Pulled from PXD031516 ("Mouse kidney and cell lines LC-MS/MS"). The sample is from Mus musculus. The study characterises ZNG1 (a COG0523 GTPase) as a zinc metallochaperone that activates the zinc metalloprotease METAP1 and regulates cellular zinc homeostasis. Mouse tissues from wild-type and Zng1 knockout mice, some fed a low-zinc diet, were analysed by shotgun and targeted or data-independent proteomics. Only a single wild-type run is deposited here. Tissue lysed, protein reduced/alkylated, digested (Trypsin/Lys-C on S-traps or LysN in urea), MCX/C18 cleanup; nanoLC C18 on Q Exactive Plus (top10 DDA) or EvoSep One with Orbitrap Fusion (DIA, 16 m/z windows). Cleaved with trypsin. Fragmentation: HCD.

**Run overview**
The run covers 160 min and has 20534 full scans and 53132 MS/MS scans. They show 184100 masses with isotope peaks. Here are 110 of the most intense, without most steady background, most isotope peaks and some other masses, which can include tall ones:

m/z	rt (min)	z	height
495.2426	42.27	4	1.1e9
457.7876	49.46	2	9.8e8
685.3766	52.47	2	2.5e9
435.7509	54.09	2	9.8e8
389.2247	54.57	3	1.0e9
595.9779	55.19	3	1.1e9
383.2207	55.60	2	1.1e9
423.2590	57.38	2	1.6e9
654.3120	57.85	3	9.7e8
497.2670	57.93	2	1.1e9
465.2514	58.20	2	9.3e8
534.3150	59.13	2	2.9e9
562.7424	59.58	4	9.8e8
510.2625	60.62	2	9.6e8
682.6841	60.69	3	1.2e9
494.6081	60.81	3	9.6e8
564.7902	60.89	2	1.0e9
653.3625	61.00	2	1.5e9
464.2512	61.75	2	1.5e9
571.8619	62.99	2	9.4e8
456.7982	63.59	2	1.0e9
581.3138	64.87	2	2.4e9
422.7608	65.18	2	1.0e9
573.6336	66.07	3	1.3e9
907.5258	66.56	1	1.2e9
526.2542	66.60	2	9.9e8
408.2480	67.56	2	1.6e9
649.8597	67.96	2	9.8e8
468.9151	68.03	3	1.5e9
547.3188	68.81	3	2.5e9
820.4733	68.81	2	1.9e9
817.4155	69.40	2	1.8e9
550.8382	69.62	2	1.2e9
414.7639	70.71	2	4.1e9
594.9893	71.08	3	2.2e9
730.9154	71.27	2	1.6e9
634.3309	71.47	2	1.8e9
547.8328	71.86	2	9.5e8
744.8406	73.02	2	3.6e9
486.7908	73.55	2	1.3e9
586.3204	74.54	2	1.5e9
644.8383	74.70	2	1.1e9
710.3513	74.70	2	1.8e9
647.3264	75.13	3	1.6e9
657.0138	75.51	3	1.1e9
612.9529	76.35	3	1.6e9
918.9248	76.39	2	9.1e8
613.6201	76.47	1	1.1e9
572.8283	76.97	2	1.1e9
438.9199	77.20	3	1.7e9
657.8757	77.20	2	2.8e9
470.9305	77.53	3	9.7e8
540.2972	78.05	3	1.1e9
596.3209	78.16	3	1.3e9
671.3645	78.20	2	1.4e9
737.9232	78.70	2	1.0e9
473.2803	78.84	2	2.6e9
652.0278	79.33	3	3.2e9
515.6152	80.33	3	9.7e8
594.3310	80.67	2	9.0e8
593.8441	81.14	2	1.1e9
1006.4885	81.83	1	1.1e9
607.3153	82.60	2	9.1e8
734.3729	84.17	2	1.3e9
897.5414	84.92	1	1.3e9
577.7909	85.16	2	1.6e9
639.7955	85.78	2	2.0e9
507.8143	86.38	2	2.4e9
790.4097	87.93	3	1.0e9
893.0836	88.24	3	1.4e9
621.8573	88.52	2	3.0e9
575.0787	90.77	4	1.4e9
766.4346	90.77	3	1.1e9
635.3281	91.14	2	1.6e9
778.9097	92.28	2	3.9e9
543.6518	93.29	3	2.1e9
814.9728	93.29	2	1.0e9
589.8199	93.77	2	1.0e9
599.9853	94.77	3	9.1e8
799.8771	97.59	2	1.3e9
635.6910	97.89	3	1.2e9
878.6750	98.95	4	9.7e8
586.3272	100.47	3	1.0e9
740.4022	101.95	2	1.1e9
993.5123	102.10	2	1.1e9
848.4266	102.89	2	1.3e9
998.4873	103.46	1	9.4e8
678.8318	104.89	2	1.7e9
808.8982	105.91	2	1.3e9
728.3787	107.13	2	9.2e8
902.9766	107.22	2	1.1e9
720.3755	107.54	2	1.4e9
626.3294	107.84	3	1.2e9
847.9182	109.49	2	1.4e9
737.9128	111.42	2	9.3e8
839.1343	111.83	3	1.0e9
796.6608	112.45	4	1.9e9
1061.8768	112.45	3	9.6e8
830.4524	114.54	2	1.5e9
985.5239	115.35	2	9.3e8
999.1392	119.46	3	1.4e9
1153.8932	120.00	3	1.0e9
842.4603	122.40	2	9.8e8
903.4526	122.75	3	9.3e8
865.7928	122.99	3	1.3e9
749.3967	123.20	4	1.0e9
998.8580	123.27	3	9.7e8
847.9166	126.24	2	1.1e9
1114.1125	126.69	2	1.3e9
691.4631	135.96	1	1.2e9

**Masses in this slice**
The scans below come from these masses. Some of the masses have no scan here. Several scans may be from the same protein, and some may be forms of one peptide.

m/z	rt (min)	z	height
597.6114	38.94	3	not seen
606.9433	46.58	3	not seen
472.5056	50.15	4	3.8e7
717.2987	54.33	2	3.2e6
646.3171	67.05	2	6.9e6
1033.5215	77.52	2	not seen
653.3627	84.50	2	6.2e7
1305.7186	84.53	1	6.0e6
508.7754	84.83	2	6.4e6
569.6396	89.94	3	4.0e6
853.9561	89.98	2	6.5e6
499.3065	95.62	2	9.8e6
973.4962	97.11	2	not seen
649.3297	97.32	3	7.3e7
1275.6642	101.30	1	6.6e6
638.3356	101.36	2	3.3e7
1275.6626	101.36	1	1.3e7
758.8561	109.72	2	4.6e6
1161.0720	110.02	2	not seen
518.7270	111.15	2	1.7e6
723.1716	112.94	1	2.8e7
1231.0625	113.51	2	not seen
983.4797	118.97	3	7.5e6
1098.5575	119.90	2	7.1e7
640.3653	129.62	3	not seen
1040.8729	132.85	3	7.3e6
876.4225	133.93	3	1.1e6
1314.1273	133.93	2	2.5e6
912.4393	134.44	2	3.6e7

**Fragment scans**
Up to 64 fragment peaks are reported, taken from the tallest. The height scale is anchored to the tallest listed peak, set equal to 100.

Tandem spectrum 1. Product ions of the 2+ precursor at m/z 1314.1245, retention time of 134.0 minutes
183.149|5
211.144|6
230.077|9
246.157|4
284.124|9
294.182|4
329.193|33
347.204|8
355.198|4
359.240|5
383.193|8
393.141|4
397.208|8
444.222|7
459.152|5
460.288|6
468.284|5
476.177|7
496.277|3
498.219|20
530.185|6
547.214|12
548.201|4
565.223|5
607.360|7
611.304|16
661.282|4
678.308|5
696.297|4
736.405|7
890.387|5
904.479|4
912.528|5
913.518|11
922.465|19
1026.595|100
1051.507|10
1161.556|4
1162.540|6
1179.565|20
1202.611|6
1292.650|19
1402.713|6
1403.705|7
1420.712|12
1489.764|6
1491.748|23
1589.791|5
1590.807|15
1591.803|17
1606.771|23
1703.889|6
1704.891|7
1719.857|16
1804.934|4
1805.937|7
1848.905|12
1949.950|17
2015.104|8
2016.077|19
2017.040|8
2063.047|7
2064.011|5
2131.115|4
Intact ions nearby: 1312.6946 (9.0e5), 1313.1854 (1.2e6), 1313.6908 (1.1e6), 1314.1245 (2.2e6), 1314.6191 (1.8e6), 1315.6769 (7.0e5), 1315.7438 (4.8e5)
Shortlist:
1) DNYTALTELDAQIQEGEEFLTAR: very high, 99%
From: Interferon-induced very large GTPase 1 (Gvin1, Q80SU7)
Peaks accounted for: 246.157: y2; 347.204: y3; 460.288: y4; 607.360: y5; 736.405: y6; 922.465: y8; 1051.507: y9; 1179.565: y10; 1292.650: y11; 1420.712: y12; 1491.748: y13; 1606.771: y14; 1719.857: y15; 1848.905: y16; 1949.950: y17; 2063.047: y18; 230.077: b2; 393.141: b3; 565.223: b5; 678.308: b6; 329.193: y3-H2O; 1161.556: y10-H2O; 1162.540: y10-NH3; 476.177: b4-H2O; 547.214: b5-H2O; 548.201: b5-NH3; 661.282: b6-NH3; 890.387: b8-H2O

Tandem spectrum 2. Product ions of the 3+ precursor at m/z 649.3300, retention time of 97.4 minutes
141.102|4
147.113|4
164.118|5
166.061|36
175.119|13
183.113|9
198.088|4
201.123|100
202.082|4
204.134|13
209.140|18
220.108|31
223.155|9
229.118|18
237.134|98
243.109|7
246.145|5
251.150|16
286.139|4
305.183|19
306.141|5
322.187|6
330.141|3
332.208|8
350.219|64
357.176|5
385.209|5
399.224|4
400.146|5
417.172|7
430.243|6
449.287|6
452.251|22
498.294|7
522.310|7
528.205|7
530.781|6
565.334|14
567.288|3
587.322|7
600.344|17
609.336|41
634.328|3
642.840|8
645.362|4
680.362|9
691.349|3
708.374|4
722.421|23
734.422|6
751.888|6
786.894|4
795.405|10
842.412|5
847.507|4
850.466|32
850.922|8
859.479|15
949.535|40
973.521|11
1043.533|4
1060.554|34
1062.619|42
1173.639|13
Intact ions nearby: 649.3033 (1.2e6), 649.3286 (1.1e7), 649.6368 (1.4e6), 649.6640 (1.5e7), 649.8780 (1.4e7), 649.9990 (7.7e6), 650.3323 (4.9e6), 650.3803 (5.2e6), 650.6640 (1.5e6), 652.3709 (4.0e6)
Shortlist:
1) DLQSSNQLSNHISSLFR: very high, 99%
From: Glucose-6-phosphate 1-dehydrogenase X (G6pdx, Q00612) (or a close relative)
Peaks accounted for: 175.119: y1; 322.187: y2; 609.336: y5; 722.421: y6; 859.479: y7; 430.243: y7 2+; 973.521: y8; 1060.554: y9; 530.781: y9 2+; 1173.639: y10; 587.322: y10 2+; 708.374: y12 2+; 751.888: y13 2+; 795.405: y14 2+; 229.118: b2; 357.176: b3; 1043.533: y9-NH3; 642.840: y11-NH3 2+; 786.894: y14-NH3 2+; 850.922: y15-NH3 2+; 201.123: a2; 330.141: internal SNQ; 417.172: internal QSSN
Likely co-fragmented peptide: VHLVGIDIFTGK [z=2] - 147.113: y1; 204.134: y2; 237.134: b2; 305.183: y3; 350.219: b3; 449.287: b4; 452.251: y4; 565.334: y5; 680.362: y6; 734.422: b7; 847.507: b8; 850.466: y8; 949.535: y9; 1062.619: y10

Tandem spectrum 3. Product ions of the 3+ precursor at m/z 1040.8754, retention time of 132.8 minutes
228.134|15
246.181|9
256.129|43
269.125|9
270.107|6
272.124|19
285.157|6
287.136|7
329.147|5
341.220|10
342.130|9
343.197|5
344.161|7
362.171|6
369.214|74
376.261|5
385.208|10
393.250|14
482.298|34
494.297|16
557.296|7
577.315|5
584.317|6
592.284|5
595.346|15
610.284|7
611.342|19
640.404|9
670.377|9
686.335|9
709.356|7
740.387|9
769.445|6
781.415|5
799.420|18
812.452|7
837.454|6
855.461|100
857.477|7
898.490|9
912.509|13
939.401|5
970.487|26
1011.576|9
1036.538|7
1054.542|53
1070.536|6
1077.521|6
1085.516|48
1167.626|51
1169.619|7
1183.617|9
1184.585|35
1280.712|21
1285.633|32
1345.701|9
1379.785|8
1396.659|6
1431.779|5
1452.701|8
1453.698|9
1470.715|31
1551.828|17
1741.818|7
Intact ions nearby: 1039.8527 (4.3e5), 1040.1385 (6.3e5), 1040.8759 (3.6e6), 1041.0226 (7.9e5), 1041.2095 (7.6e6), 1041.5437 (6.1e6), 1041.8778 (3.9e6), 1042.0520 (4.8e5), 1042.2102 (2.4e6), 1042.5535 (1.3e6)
Shortlist:
1) (fo)-NIILEEGKEILVGDVGQTVDDPYTTFVK: high, 90%
From: Cofilin-1 (Cfl1, P18760)
Peaks accounted for: 246.181: y2; 393.250: y3; 494.297: y4; 595.346: y5; 855.461: y7; 970.487: y8; 1085.516: y9; 1184.585: y10; 1285.633: y11; 1470.715: y13; 1741.818: y16; 256.129: b2; 369.214: b3; 482.298: b4; 611.342: b5; 740.387: b6; 1054.542: b9; 1167.626: b10; 584.317: b10 2+; 1280.712: b11; 1379.785: b12; 1551.828: b14; 837.454: y7-H2O; 1396.659: y12-NH3; 1452.701: y13-H2O; 1453.698: y13-NH3; 1036.538: b9-H2O; 228.134: a2; 341.220: a3; 269.125: internal GQT-H2O; 272.124: internal VGD; 285.157: internal VGQ; 287.136: internal GQT; 329.147: internal GDVG; 344.161: internal PYT-H2O; 362.171: internal PYT; 385.208: internal LVGD; 610.284: internal PYTTF; 709.356: internal PYTTFV

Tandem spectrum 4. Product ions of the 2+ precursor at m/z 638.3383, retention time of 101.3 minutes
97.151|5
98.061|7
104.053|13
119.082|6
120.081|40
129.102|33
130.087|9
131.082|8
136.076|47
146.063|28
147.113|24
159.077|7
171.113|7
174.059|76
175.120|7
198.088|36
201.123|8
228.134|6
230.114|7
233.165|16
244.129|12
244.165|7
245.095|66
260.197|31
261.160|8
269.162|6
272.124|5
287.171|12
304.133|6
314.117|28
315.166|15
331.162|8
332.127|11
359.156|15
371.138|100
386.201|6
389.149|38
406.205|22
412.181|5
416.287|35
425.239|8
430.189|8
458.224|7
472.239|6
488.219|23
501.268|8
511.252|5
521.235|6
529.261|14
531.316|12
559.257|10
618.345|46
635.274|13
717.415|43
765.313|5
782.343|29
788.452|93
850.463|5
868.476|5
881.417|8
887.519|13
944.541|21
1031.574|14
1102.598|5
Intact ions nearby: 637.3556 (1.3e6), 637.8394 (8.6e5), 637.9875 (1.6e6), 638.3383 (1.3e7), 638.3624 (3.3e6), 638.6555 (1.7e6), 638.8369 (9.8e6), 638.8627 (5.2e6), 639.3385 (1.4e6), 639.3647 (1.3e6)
Shortlist:
1) (ac)-MASGVAVSDGVIK: very high, 99%
From: Cofilin-1 (Cfl1, P18760)
Peaks accounted for: 147.113: y1; 260.197: y2; 416.287: y4; 531.316: y5; 618.345: y6; 717.415: y7; 788.452: y8; 887.519: y9; 944.541: y10; 1031.574: y11; 174.059: b1; 245.095: b2; 332.127: b3; 389.149: b4; 488.219: b5; 559.257: b6; 129.102: y1-H2O; 130.087: y1-NH3; 314.117: b3-H2O; 371.138: b4-H2O; 146.063: a1; 304.133: a3; 131.082: internal AS-CO; 159.077: internal AS; 171.113: internal VA; 228.134: internal GVA; 244.129: internal SGV; 272.124: internal DGV; 315.166: internal ASGV; 359.156: internal VSDG; 104.053: immonium M
Likely co-fragmented peptide: DLKPVLDSYVFNDGSSR [z=3] - 175.120: y1; 406.205: y4; 521.235: y5; 635.274: y6; 782.343: y7; 868.476: b8; 881.417: y8

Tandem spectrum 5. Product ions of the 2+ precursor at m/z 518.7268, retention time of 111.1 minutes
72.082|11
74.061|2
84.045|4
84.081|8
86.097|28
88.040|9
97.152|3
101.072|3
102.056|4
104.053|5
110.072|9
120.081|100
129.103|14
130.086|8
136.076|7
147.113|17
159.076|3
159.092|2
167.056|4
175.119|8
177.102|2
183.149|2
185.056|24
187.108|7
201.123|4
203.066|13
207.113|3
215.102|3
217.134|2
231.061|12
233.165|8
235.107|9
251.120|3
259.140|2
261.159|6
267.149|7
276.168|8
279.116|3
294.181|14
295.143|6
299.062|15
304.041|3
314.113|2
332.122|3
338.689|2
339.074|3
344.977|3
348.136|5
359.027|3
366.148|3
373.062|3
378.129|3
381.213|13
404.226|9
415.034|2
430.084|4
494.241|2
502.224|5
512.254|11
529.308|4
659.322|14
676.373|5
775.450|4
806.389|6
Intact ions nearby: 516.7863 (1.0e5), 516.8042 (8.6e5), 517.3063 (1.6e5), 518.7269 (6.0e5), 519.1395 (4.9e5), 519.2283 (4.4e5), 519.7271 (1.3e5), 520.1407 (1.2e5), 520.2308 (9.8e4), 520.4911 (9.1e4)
Shortlist:
1) DDFFMSFK: very high, 99%
From: Interferon-induced very large GTPase 1 (Gvin1, Q80SU7)
Peaks accounted for: 147.113: y1; 294.181: y2; 381.213: y3; 512.254: y4; 659.322: y5; 806.389: y6; 231.061: b2; 378.129: b3; 129.103: y1-H2O; 130.086: y1-NH3; 276.168: y2-H2O; 494.241: y4-H2O; 88.040: a1; 203.066: a2; 207.113: internal SF-CO; 235.107: internal SF; 251.120: internal FM-CO; 267.149: internal FF-CO; 279.116: internal FM; 295.143: internal FF; 348.136: internal FMS-H2O; 366.148: internal FMS; 84.081: immonium K-NH3; 104.053: immonium M; 120.081: immonium F

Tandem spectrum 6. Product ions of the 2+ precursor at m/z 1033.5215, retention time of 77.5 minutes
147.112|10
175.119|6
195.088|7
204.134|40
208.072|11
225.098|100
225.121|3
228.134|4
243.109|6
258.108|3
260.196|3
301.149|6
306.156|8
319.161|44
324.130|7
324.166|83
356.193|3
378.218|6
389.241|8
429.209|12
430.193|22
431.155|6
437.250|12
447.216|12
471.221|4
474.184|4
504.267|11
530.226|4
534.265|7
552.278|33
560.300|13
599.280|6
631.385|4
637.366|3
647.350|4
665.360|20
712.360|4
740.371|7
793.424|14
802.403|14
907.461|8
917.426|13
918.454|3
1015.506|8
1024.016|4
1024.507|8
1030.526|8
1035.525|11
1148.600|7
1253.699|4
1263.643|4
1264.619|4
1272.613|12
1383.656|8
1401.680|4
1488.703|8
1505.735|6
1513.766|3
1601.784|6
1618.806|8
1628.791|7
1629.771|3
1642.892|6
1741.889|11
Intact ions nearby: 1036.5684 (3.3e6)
Shortlist:
1) SHVLDLQNQLDNQIQN(deam)GK selected as M+1: high, 90%
From: Interferon-induced very large GTPase 1 (Gvin1, Q80SU7)
Peaks accounted for: 147.112: y1; 204.134: y2; 319.161: y3; 447.216: y4; 560.300: y5; 802.403: y7; 917.426: y8; 1030.526: y9; 1272.613: y11; 1513.766: y13; 1628.791: y14; 1741.889: y15; 225.098: b2; 324.166: b3; 437.250: b4; 552.278: b5; 665.360: b6; 793.424: b7; 907.461: b8; 1035.525: b9; 1148.600: b10; 1263.643: b11; 1505.735: b13; 1618.806: b14; 301.149: y3-H2O; 429.209: y4-H2O; 430.193: y4-NH3; 1383.656: y12-NH3; 306.156: b3-H2O; 534.265: b5-H2O; 647.350: b6-H2O; 1488.703: b13-NH3; 1601.784: b14-NH3; 637.366: a6; 1024.016: precursor-H2O 2+; 1024.507: precursor-NH3 2+; 243.109: internal QN; 356.193: internal LQN; 471.221: internal DLQN

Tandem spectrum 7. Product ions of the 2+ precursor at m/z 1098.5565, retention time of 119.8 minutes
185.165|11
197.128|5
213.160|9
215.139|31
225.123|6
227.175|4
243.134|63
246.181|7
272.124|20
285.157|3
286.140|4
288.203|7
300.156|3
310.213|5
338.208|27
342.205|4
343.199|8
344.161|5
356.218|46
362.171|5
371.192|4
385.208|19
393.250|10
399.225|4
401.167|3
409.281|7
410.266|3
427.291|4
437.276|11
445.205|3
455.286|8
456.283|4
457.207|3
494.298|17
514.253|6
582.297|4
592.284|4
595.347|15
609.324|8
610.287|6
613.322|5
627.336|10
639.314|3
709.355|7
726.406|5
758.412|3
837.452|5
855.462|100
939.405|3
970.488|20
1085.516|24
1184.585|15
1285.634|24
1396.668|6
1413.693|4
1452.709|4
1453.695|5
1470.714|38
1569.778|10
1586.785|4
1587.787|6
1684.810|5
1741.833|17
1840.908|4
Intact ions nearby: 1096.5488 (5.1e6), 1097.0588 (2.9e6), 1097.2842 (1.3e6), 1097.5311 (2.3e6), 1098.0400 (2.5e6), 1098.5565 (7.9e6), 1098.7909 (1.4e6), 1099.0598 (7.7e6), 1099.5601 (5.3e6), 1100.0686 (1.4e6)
Relative to scan 3, this peptide measures about 924.51 Da lighter. Recurring here: that scan's y5, y7, y8, y9, y10, y11, y13 and y16. Shifted by that mass: scan 3's b12 to 455.286 (b4 here), b14 to 627.336 (b6 here).
Shortlist:
1) EILVGDVGQTVDDPYTTFVK: very high, 99%
From: Cofilin-1 (Cfl1, P18760)
Peaks accounted for: 246.181: y2; 393.250: y3; 494.298: y4; 595.347: y5; 758.412: y6; 855.462: y7; 970.488: y8; 1085.516: y9; 1184.585: y10; 1285.634: y11; 1413.693: y12; 1470.714: y13; 1569.778: y14; 1684.810: y15; 1741.833: y16; 1840.908: y17; 243.134: b2; 356.218: b3; 455.286: b4; 627.336: b6; 726.406: b7; 837.452: y7-H2O; 1396.668: y12-NH3; 1452.709: y13-H2O; 1453.695: y13-NH3; 225.123: b2-H2O; 338.208: b3-H2O; 437.276: b4-H2O; 609.324: b6-H2O; 215.139: a2; 427.291: a4; 185.165: internal LV-CO; 213.160: internal LV; 227.175: internal IL; 272.124: internal VGD; 285.157: internal VGQ; 344.161: internal PYT-H2O; 362.171: internal PYT; 371.192: internal VGDV; 385.208: internal LVGD; 610.287: internal PYTTF; 709.355: internal PYTTFV

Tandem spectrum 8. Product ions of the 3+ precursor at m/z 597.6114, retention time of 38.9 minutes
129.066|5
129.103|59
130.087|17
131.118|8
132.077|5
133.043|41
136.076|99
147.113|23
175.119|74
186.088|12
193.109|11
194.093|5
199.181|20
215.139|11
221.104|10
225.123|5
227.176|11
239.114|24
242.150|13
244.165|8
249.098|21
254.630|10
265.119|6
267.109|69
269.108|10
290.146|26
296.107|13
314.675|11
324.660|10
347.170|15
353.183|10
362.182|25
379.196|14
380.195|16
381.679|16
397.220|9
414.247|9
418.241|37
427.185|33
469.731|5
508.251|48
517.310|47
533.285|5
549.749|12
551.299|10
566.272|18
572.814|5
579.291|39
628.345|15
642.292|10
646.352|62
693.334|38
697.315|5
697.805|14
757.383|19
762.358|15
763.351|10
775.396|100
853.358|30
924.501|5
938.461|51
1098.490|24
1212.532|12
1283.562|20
Shortlist:
1) HELQANC(cam)YEEVKDR: very high, 99%
From: Cofilin-1 (Cfl1, P18760)
Peaks accounted for: 175.119: y1; 290.146: y2; 418.241: y3; 517.310: y4; 646.352: y5; 775.396: y6; 938.461: y7; 469.731: y7 2+; 1098.490: y8; 549.749: y8 2+; 1212.532: y9; 1283.562: y10; 642.292: y10 2+; 267.109: b2; 380.195: b3; 508.251: b4; 254.630: b4 2+; 579.291: b5; 693.334: b6; 347.170: b6 2+; 853.358: b7; 427.185: b7 2+; 628.345: y5-H2O; 314.675: y5-H2O 2+; 757.383: y6-H2O; 379.196: y6-H2O 2+; 697.315: y11-H2O 2+; 697.805: y11-NH3 2+; 249.098: b2-H2O; 362.182: b3-H2O; 239.114: a2; 186.088: internal AN; 242.150: internal LQ; 133.043: immonium C(cam); 136.076: immonium Y

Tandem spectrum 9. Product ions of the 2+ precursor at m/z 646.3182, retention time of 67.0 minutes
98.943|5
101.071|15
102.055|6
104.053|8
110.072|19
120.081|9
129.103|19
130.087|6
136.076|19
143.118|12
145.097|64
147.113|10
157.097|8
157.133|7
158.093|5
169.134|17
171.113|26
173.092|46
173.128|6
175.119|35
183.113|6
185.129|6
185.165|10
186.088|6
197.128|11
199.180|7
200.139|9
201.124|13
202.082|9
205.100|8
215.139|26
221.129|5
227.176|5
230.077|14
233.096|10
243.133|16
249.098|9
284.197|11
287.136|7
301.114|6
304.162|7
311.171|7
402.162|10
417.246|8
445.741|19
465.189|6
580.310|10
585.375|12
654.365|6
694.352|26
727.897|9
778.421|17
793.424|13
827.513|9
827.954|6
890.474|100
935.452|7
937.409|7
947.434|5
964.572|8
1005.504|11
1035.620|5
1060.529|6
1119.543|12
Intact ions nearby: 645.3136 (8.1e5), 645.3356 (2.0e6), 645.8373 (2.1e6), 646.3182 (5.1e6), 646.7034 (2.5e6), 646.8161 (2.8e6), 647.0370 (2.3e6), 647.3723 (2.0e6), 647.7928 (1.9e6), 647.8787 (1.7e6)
Shortlist:
1) TANDPVNYLER: very high, 99%
From: Interferon-induced very large GTPase 1 (Gvin1, Q80SU7)
Peaks accounted for: 175.119: y1; 304.162: y2; 417.246: y3; 580.310: y4; 694.352: y5; 793.424: y6; 890.474: y7; 445.741: y7 2+; 1005.504: y8; 1119.543: y9; 173.092: b2; 287.136: b3; 402.162: b4; 158.093: y1-NH3; 145.097: a2; 169.134: internal PV-CO; 186.088: internal AN; 197.128: internal PV; 202.082: internal ND-CO; 215.139: internal LE-CO; 230.077: internal ND; 243.133: internal LE; 301.114: internal AND; 311.171: internal PVN; 102.055: immonium E; 136.076: immonium Y
Likely co-fragmented peptide: VALVTFNSAAHNKPSLIR [z=3] - 171.113: b2; 284.197: b3; 585.375: y5; 827.513: y7; 964.572: y8

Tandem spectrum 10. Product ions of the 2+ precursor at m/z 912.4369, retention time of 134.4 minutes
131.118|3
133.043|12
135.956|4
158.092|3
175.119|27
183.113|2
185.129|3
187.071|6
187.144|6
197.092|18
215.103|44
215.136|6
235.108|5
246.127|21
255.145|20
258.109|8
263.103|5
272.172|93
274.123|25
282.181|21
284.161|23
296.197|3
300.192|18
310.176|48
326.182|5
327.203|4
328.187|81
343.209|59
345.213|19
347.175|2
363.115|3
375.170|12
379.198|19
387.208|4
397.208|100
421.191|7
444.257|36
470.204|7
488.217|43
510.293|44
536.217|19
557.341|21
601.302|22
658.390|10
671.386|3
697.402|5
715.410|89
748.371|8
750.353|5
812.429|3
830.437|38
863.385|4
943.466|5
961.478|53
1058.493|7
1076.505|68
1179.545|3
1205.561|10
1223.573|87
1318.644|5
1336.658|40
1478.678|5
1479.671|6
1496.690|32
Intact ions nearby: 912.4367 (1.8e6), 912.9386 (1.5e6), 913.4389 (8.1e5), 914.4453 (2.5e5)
Shortlist:
1) (ac)-ATLC(cam)LFDMDGTLTAPR: very high, 99%
From: Phosphomannomutase 2 (Pmm2, Q9Z2M7)
Peaks accounted for: 175.119: y1; 272.172: y2; 343.209: y3; 444.257: y4; 557.341: y5; 658.390: y6; 715.410: y7; 830.437: y8; 961.478: y9; 1076.505: y10; 1223.573: y11; 1336.658: y12; 1496.690: y13; 215.103: b2; 328.187: b3; 488.217: b4; 601.302: b5; 748.371: b6; 158.092: y1-NH3; 255.145: y2-NH3; 326.182: y3-NH3; 697.402: y7-H2O; 812.429: y8-H2O; 943.466: y9-H2O; 1058.493: y10-H2O; 1205.561: y11-H2O; 1318.644: y12-H2O; 1478.678: y13-H2O; 1479.671: y13-NH3; 197.092: b2-H2O; 310.176: b3-H2O; 470.204: b4-H2O; 300.192: a3; 235.108: internal FD-CO; 246.127: internal LC(cam)-CO; 263.103: internal FD; 274.123: internal LC(cam); 375.170: internal TLC(cam); 387.208: internal LC(cam)L; 421.191: internal C(cam)LF; 536.217: internal C(cam)LFD; 133.043: immonium C(cam)

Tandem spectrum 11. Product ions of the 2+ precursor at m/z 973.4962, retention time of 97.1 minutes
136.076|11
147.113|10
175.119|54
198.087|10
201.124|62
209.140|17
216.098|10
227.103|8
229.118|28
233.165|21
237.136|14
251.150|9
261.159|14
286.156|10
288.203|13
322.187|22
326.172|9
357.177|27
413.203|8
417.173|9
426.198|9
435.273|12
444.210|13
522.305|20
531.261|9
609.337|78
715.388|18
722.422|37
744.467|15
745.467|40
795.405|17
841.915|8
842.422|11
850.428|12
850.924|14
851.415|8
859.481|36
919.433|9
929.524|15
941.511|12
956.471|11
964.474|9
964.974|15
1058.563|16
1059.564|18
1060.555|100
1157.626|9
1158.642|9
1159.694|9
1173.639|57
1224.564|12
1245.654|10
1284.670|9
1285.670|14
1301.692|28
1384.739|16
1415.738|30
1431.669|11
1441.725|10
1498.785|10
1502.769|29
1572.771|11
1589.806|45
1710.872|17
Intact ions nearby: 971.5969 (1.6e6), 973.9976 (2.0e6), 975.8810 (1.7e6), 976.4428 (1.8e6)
The same neutral mass as scan 2, in a different charge state and at about the same time. The peaks in common include that scan's y1, y2, y5, y6, y7, y9, y10 and y14 2+.
Shortlist:
1) DLQSSNQLSNHISSLFR: very high, 99%
From: Glucose-6-phosphate 1-dehydrogenase X (G6pdx, Q00612) (or a close relative)
Peaks accounted for: 175.119: y1; 322.187: y2; 435.273: y3; 522.305: y4; 609.337: y5; 722.422: y6; 859.481: y7; 1060.555: y9; 1173.639: y10; 1301.692: y11; 1415.738: y12; 1502.769: y13; 1589.806: y14; 795.405: y14 2+; 229.118: b2; 357.177: b3; 444.210: b4; 1224.564: b11; 1284.670: y11-NH3; 1572.771: y14-NH3; 850.428: y15-H2O 2+; 850.924: y15-NH3 2+; 426.198: b4-H2O; 201.124: a2; 964.974: precursor-NH3 2+; 198.087: internal QS-H2O; 216.098: internal QS; 233.165: internal LF-CO; 251.150: internal HI; 261.159: internal LF; 417.173: internal QSSN

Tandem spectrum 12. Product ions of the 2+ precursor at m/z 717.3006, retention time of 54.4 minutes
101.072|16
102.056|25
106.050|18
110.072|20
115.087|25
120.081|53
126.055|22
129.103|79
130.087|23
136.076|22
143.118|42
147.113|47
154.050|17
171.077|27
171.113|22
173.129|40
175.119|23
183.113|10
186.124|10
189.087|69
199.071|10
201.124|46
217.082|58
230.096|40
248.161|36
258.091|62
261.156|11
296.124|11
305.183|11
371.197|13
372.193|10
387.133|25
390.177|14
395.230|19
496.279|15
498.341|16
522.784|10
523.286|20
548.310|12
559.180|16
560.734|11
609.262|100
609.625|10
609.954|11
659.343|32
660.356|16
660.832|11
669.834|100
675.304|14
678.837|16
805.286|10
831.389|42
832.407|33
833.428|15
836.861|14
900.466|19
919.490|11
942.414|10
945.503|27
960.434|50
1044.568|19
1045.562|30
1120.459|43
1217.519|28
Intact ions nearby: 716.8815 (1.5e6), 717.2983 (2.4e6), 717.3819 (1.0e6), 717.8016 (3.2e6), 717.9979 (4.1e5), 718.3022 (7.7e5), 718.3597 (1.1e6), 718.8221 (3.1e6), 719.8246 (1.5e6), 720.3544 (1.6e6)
Shortlist:
1) SEPC(cam)EGDYTFTK: very high, 99%
From: Interferon-induced very large GTPase 1 (Gvin1, Q80SU7)
Peaks accounted for: 147.113: y1; 248.161: y2; 395.230: y3; 496.279: y4; 659.343: y5; 831.389: y7; 960.434: y8; 1120.459: y9; 560.734: y9 2+; 1217.519: y10; 609.262: y10 2+; 217.082: b2; 129.103: y1-H2O; 130.087: y1-NH3; 942.414: y8-H2O; 199.071: b2-H2O; 296.124: b3-H2O; 189.087: a2; 387.133: internal EPC(cam); 559.180: internal PC(cam)EGD; 102.056: immonium E; 120.081: immonium F; 136.076: immonium Y

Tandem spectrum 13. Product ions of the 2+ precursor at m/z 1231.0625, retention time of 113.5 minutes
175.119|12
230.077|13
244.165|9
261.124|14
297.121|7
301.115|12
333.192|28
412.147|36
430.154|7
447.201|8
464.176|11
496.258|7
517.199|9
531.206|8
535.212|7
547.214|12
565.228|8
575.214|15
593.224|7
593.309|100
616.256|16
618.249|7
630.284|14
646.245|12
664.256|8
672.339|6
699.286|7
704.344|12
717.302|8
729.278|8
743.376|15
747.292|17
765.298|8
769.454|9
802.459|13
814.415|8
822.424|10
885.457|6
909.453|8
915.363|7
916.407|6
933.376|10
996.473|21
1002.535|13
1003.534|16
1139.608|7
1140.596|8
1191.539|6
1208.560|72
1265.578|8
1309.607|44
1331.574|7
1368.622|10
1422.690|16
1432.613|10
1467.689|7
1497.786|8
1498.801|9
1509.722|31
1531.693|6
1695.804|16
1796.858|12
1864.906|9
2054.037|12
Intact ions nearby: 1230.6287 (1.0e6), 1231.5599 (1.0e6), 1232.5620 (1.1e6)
Shortlist:
1) EAGGDYATWSITPDSSTQPYWK selected as M+1: very high, 99%
From: Interferon-induced very large GTPase 1 (Gvin1, Q80SU7)
Peaks accounted for: 333.192: y2; 496.258: y3; 593.309: y4; 822.424: y6; 909.453: y7; 996.473: y8; 1208.560: y10; 1309.607: y11; 1422.690: y12; 1509.722: y13; 1695.804: y14; 1796.858: y15; 430.154: b5; 593.224: b6; 664.256: b7; 765.298: b8; 704.344: y5-NH3; 1191.539: y10-NH3; 297.121: b4-H2O; 412.147: b5-H2O; 575.214: b6-H2O; 646.245: b7-H2O; 747.292: b8-H2O; 933.376: b9-H2O; 1331.574: b13-H2O; 565.228: a6; 230.077: internal GGD; 261.124: internal PY; 301.115: internal AGGD; 447.201: internal PYW; 616.256: internal PDSSTQ

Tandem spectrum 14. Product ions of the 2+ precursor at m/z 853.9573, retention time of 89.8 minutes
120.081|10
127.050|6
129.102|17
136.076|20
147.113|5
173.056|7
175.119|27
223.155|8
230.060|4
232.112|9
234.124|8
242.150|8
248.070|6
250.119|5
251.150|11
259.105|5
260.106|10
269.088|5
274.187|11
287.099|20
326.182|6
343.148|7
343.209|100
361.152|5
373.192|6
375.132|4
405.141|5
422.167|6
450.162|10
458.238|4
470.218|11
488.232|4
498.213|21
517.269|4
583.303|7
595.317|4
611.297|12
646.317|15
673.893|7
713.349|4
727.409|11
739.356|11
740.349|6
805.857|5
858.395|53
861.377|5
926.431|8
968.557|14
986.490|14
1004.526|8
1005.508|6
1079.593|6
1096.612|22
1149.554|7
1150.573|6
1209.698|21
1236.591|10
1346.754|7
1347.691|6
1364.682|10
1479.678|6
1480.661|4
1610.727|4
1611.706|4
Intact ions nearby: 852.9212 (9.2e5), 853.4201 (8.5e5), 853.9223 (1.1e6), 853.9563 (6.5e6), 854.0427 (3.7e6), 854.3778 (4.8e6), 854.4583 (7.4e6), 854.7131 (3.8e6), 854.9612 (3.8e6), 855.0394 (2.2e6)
Shortlist:
1) C(cam)SIHLQLQGLVDPAR: very high, 99%
From: Valine--tRNA ligase (Vars1, Q9Z1Q9)
Peaks accounted for: 175.119: y1; 343.209: y3; 458.238: y4; 727.409: y7; 968.557: y9; 1096.612: y10; 1209.698: y11; 1346.754: y12; 248.070: b2; 361.152: b3; 498.213: b4; 611.297: b5; 739.356: b6; 326.182: y3-NH3; 1079.593: y10-NH3; 230.060: b2-H2O; 470.218: a4; 583.303: a5; 223.155: internal IH-CO; 242.150: internal LQ; 251.150: internal IH

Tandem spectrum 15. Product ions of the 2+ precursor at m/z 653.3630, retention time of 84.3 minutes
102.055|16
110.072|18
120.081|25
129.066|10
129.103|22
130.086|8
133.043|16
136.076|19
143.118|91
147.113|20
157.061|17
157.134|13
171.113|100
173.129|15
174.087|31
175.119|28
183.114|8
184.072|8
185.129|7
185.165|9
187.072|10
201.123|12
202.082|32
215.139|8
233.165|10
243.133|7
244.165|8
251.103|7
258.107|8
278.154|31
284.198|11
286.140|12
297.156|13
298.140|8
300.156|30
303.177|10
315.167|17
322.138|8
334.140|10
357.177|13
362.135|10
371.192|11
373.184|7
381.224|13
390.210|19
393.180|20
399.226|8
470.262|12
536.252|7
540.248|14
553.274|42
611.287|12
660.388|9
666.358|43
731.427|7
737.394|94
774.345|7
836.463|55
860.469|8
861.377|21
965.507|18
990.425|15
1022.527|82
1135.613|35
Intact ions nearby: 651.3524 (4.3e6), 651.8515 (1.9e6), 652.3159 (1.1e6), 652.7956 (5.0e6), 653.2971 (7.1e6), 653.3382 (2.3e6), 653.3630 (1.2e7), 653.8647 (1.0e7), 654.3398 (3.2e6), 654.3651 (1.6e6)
Shortlist:
1) AVLGEVALYSGAR: very high, 99%
From: Valine--tRNA ligase (Vars1, Q9Z1Q9)
Peaks accounted for: 175.119: y1; 303.177: y3; 390.210: y4; 553.274: y5; 666.358: y6; 737.394: y7; 836.463: y8; 965.507: y9; 1022.527: y10; 1135.613: y11; 171.113: b2; 284.198: b3; 470.262: b5; 373.184: y4-NH3; 536.252: y5-NH3; 143.118: a2; 129.066: internal GA; 157.134: internal AL-CO; 185.129: internal AL; 187.072: internal GE; 251.103: internal YS; 286.140: internal GEV; 300.156: internal LGE; 357.177: internal GEVA; 399.226: internal VLGE; 102.055: immonium E; 136.076: immonium Y

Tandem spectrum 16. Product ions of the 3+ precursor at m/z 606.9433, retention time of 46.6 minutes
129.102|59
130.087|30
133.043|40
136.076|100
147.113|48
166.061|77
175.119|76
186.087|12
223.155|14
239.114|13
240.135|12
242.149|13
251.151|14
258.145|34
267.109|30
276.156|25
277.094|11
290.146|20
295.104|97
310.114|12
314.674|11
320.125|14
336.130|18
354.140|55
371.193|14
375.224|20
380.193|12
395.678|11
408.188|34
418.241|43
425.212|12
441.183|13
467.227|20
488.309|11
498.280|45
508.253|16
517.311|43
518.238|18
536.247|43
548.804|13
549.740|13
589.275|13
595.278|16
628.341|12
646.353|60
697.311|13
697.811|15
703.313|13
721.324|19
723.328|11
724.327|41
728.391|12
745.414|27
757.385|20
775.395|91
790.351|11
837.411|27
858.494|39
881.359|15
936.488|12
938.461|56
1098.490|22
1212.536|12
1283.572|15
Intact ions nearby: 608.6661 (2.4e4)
Compared with scan 8, this peptide measures about 28.00 Da heavier. The peaks in common include that scan's y3, y4, y5, y6, y7, y8, y9 and y10. Shifted by that mass: scan 8's b2 to 295.104, b3 to 408.188, b4 to 536.247, b6 to 721.324, b7 to 881.359.
Shortlist:
1) (fo)-HELQANC(cam)YEEVKDR: high, 90%
From: Cofilin-1 (Cfl1, P18760)
Peaks accounted for: 175.119: y1; 290.146: y2; 418.241: y3; 517.311: y4; 646.353: y5; 775.395: y6; 938.461: y7; 1098.490: y8; 1212.536: y9; 1283.572: y10; 166.061: b1; 295.104: b2; 408.188: b3; 536.247: b4; 721.324: b6; 881.359: b7; 441.183: b7 2+; 628.341: y5-H2O; 314.674: y5-H2O 2+; 757.385: y6-H2O; 697.311: y11-H2O 2+; 697.811: y11-NH3 2+; 277.094: b2-H2O; 518.238: b4-H2O; 589.275: b5-H2O; 703.313: b6-H2O; 267.109: a2; 380.193: a3; 508.253: a4; 186.087: internal AN; 242.149: internal LQ; 371.193: internal ELQ; 133.043: immonium C(cam); 136.076: immonium Y

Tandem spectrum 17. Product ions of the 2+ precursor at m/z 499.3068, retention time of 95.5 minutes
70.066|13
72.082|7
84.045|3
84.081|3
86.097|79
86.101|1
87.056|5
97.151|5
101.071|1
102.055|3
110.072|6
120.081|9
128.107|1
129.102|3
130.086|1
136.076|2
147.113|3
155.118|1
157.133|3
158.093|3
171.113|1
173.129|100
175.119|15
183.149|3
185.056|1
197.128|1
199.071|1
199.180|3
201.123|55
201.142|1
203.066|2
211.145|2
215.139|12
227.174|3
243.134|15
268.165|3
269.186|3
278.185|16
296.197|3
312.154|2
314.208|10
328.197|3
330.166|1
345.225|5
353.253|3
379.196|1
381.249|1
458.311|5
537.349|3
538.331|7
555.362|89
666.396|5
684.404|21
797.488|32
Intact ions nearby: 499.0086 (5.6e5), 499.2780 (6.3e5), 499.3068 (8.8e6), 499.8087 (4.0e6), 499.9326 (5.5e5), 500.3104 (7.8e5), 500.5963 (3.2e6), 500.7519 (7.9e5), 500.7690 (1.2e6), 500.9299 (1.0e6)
Shortlist:
1) SLLEPLGLR: very high, 99%
From: Protein-arginine deiminase type-1 (Padi1, Q9Z185)
Peaks accounted for: 175.119: y1; 345.225: y3; 458.311: y4; 555.362: y5; 278.185: y5 2+; 684.404: y6; 797.488: y7; 201.123: b2; 314.208: b3; 158.093: y1-NH3; 328.197: y3-NH3; 538.331: y5-NH3; 666.396: y6-H2O; 296.197: b3-H2O; 173.129: a2; 171.113: internal LG; 183.149: internal PL-CO; 199.180: internal LL-CO; 211.145: internal PL; 215.139: internal LE-CO; 227.174: internal LL; 243.134: internal LE; 268.165: internal PLG; 381.249: internal PLGL; 70.066: immonium P; 84.045: immonium E-H2O; 86.097: immonium L/I; 102.055: immonium E

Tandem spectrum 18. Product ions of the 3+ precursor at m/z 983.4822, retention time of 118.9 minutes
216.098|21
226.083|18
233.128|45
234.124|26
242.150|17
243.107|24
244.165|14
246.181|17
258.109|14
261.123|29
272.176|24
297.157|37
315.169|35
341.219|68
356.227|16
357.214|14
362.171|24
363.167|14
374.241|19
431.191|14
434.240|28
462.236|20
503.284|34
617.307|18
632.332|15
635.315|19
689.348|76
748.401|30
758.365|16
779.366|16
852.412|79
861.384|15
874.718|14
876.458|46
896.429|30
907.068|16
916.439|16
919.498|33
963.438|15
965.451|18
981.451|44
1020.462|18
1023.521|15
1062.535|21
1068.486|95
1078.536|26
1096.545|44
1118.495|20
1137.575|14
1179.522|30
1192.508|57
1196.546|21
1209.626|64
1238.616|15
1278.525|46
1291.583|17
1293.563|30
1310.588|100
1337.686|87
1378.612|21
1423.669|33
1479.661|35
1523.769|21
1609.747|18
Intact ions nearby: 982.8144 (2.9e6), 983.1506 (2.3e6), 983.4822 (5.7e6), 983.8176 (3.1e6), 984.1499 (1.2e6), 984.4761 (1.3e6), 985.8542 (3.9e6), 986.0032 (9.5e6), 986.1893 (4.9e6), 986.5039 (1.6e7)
Shortlist:
1) VTNFPEAHSIIQWINQSEYGEEQVK selected as M+2: very high, 99%
From: Interferon-induced very large GTPase 1 (Gvin1, Q80SU7)
Peaks accounted for: 246.181: y2; 374.241: y3; 503.284: y4; 632.332: y5; 689.348: y6; 852.412: y7; 981.451: y8; 1068.486: y9; 1196.546: y10; 1310.588: y11; 1423.669: y12; 1609.747: y13; 315.169: b3; 462.236: b4; 896.429: b8; 1096.545: b10; 1209.626: b11; 1337.686: b12; 1523.769: b13; 356.227: y3-H2O; 357.214: y3-NH3; 963.438: y8-H2O; 1179.522: y10-NH3; 1293.563: y11-NH3; 297.157: b3-H2O; 965.451: b9-H2O; 1078.536: b10-H2O; 434.240: a4; 216.098: internal TN; 242.150: internal IQ; 243.107: internal NQ; 258.109: internal EQ; 363.167: internal TNF; 635.315: internal PEAHSI

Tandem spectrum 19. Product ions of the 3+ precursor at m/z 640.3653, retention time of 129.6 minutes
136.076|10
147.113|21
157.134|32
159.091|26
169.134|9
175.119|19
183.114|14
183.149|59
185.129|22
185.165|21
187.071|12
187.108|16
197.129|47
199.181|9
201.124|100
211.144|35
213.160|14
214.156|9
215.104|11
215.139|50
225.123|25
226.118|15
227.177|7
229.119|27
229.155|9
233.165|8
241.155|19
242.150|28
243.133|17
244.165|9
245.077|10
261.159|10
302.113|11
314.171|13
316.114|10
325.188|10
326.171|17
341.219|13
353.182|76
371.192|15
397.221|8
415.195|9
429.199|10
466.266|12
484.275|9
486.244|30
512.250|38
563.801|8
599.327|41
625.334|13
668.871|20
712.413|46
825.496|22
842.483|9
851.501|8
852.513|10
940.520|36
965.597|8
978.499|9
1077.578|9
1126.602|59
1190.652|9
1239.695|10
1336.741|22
Shortlist:
1) ELQLVPIWDIILSSHR: very high, 99%
From: Interferon-induced very large GTPase 1 (Gvin1, Q80SU7)
Peaks accounted for: 175.119: y1; 486.244: y4; 599.327: y5; 712.413: y6; 825.496: y7; 940.520: y8; 1126.602: y9; 563.801: y9 2+; 1239.695: y10; 1336.741: y11; 668.871: y11 2+; 243.133: b2; 371.192: b3; 484.275: b4; 225.123: b2-H2O; 353.182: b3-H2O; 466.266: b4-H2O; 1077.578: b9-NH3; 1190.652: b10-NH3; 215.139: a2; 169.134: internal VP-CO; 183.114: internal LS-H2O; 183.149: internal PI-CO; 185.165: internal LV-CO; 197.129: internal VP; 199.181: internal II-CO; 201.124: internal LS; 211.144: internal PI; 213.160: internal LV; 214.156: internal LQ-CO; 227.177: internal II; 229.119: internal DI; 242.150: internal LQ; 302.113: internal WD; 341.219: internal QLV; 397.221: internal PIW; 415.195: internal IWD; 512.250: internal PIWD; 625.334: internal PIWDI; 159.091: immonium W

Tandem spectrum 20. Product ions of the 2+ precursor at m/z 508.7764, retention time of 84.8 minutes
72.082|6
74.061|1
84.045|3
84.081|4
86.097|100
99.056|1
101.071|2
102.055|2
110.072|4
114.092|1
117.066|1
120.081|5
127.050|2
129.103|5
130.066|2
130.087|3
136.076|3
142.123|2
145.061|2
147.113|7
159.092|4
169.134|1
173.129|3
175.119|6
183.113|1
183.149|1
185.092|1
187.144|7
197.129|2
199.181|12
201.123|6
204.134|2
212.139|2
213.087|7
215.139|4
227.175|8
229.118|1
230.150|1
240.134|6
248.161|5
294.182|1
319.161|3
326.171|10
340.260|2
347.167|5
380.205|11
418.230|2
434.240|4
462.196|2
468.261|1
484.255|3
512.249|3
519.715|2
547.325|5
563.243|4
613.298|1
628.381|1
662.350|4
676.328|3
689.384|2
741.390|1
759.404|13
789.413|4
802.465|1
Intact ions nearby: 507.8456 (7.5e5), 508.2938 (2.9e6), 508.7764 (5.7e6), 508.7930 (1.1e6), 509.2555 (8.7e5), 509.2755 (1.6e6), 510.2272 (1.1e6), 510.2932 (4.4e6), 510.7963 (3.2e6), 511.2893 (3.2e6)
Shortlist:
1) GSLPDLWTK: very high, 98%
From: Interferon-induced very large GTPase 1 (Gvin1, Q80SU7)
Peaks accounted for: 147.113: y1; 248.161: y2; 434.240: y3; 547.325: y4; 662.350: y5; 759.404: y6; 380.205: y6 2+; 145.061: b2; 129.103: y1-H2O; 130.087: y1-NH3; 741.390: y6-H2O; 127.050: b2-H2O; 240.134: b3-H2O; 117.066: a2; 230.150: a3; 173.129: internal SL-CO; 183.113: internal SL-H2O; 185.092: internal PD-CO; 201.123: internal SL; 213.087: internal PD; 229.118: internal DL; 326.171: internal LPD; 512.249: internal PDLW; 613.298: internal PDLWT; 74.061: immonium T; 84.081: immonium K-NH3; 86.097: immonium L/I; 159.092: immonium W

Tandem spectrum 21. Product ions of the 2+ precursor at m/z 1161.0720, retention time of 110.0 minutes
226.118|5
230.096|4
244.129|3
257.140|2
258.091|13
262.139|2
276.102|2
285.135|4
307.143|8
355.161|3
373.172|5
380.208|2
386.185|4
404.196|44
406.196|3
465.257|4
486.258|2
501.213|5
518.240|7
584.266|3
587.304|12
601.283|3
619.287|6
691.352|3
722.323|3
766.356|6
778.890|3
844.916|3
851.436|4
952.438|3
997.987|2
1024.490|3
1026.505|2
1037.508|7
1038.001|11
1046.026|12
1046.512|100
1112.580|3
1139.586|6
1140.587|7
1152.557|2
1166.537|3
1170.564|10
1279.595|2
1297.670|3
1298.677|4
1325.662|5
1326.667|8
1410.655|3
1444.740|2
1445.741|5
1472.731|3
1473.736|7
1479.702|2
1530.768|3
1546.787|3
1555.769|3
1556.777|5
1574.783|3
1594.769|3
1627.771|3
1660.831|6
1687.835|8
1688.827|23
Shortlist:
1) HFLELSNTVLSLEDC(cam)SQTAR selected as M+1: low, 50%
From: Interferon-induced very large GTPase 1 (Gvin1, Q80SU7), if the peptide is right
Peaks accounted for: 722.323: y6; 1279.595: y11; 1479.702: y13; 285.135: b2; 1038.001: b18 2+; 380.208: b3-H2O; 1024.490: b9-NH3; 257.140: a2

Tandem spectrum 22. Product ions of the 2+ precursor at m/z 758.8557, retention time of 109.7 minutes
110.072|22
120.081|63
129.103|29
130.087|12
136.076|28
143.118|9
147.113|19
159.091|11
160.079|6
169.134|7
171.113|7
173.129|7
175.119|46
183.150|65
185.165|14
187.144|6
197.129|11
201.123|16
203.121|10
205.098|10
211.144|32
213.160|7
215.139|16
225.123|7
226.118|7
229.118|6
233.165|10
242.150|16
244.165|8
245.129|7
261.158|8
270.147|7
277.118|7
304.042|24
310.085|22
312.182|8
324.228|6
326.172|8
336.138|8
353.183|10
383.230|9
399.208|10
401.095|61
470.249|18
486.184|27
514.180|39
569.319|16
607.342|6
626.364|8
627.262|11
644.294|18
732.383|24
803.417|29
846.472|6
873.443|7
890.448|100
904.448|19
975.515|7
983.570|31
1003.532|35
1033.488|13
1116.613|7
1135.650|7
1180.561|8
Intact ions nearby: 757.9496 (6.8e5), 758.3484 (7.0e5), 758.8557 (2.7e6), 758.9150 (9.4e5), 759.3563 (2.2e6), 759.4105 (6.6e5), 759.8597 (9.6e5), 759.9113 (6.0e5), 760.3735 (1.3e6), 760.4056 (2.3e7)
Shortlist:
1) C(pyrocam)C(cam)PLLSAYVASHR: high, 90%
From: Golgi resident protein GCP60 (Acbd3, Q8BMP6)
Peaks accounted for: 175.119: y1; 312.182: y2; 399.208: y3; 470.249: y4; 569.319: y5; 732.383: y6; 803.417: y7; 890.448: y8; 1003.532: y9; 1116.613: y10; 607.342: y11 2+; 304.042: b2; 401.095: b3; 514.180: b4; 627.262: b5; 486.184: a4; 143.118: internal VA-CO; 171.113: internal VA; 173.129: internal LS-CO; 183.150: internal PL-CO; 201.123: internal LS; 211.144: internal PL; 324.228: internal PLL; 110.072: immonium H; 136.076: immonium Y

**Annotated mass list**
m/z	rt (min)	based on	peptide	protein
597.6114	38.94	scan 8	HELQANC(cam)YEEVKDR	Cfl1
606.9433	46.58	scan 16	(fo)-HELQANC(cam)YEEVKDR	Cfl1
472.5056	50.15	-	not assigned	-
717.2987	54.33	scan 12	SEPC(cam)EGDYTFTK	Gvin1
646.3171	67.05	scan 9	TANDPVNYLER	Gvin1
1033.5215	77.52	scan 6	SHVLDLQNQLDNQIQN(deam)GK selected as M+1	Gvin1
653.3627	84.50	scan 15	AVLGEVALYSGAR	Vars1
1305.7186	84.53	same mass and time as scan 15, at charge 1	AVLGEVALYSGAR	Vars1
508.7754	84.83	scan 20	GSLPDLWTK	Gvin1
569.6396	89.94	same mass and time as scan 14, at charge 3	C(cam)SIHLQLQGLVDPAR	Vars1
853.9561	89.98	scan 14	C(cam)SIHLQLQGLVDPAR	Vars1
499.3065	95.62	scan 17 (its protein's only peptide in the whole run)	SLLEPLGLR	Padi1 (rests on one peptide)
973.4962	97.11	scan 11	DLQSSNQLSNHISSLFR	G6pdx (or a close relative)
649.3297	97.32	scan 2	DLQSSNQLSNHISSLFR	G6pdx (or a close relative)
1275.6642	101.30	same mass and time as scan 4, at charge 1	(ac)-MASGVAVSDGVIK	Cfl1
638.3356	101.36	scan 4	(ac)-MASGVAVSDGVIK	Cfl1
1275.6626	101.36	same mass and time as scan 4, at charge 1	(ac)-MASGVAVSDGVIK	Cfl1
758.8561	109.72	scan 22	C(pyrocam)C(cam)PLLSAYVASHR	Acbd3
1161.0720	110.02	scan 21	HFLELSNTVLSLEDC(cam)SQTAR selected as M+1 (only a guess)	Gvin1, if the peptide is right
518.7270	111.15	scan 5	DDFFMSFK	Gvin1
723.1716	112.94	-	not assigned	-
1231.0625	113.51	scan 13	EAGGDYATWSITPDSSTQPYWK selected as M+1	Gvin1
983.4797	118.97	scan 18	VTNFPEAHSIIQWINQSEYGEEQVK selected as M+2	Gvin1
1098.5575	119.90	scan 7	EILVGDVGQTVDDPYTTFVK	Cfl1
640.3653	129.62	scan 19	ELQLVPIWDIILSSHR	Gvin1
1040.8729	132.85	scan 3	(fo)-NIILEEGKEILVGDVGQTVDDPYTTFVK	Cfl1
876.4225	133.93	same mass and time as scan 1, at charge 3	DNYTALTELDAQIQEGEEFLTAR	Gvin1
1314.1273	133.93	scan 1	DNYTALTELDAQIQEGEEFLTAR	Gvin1
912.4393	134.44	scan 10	(ac)-ATLC(cam)LFDMDGTLTAPR	Pmm2

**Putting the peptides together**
- Scans 1, 5, 6, 9, 12, 13, 18, 19 and 20: 9 peptides of Interferon-induced very large GTPase 1 (Gvin1, Q80SU7). These scans cover residues 470-485, 500-522, 611-635, 1766-1783, 2020-2031, 2058-2068, 2071-2078, 2364-2385 and 2407-2415 of its 2427 residues. Scan 21 may belong here too.
- Scans 3, 4, 7, 8 and 16: 4 peptides of Cofilin-1 (Cfl1, P18760). These scans cover residues 1-13, 46-73 and 133-146 of its 166 residues.
- Scans 14 and 15: 2 peptides of Valine--tRNA ligase (Vars1, Q9Z1Q9). These scans cover residues 202-214 and 1184-1198 of its 1263 residues.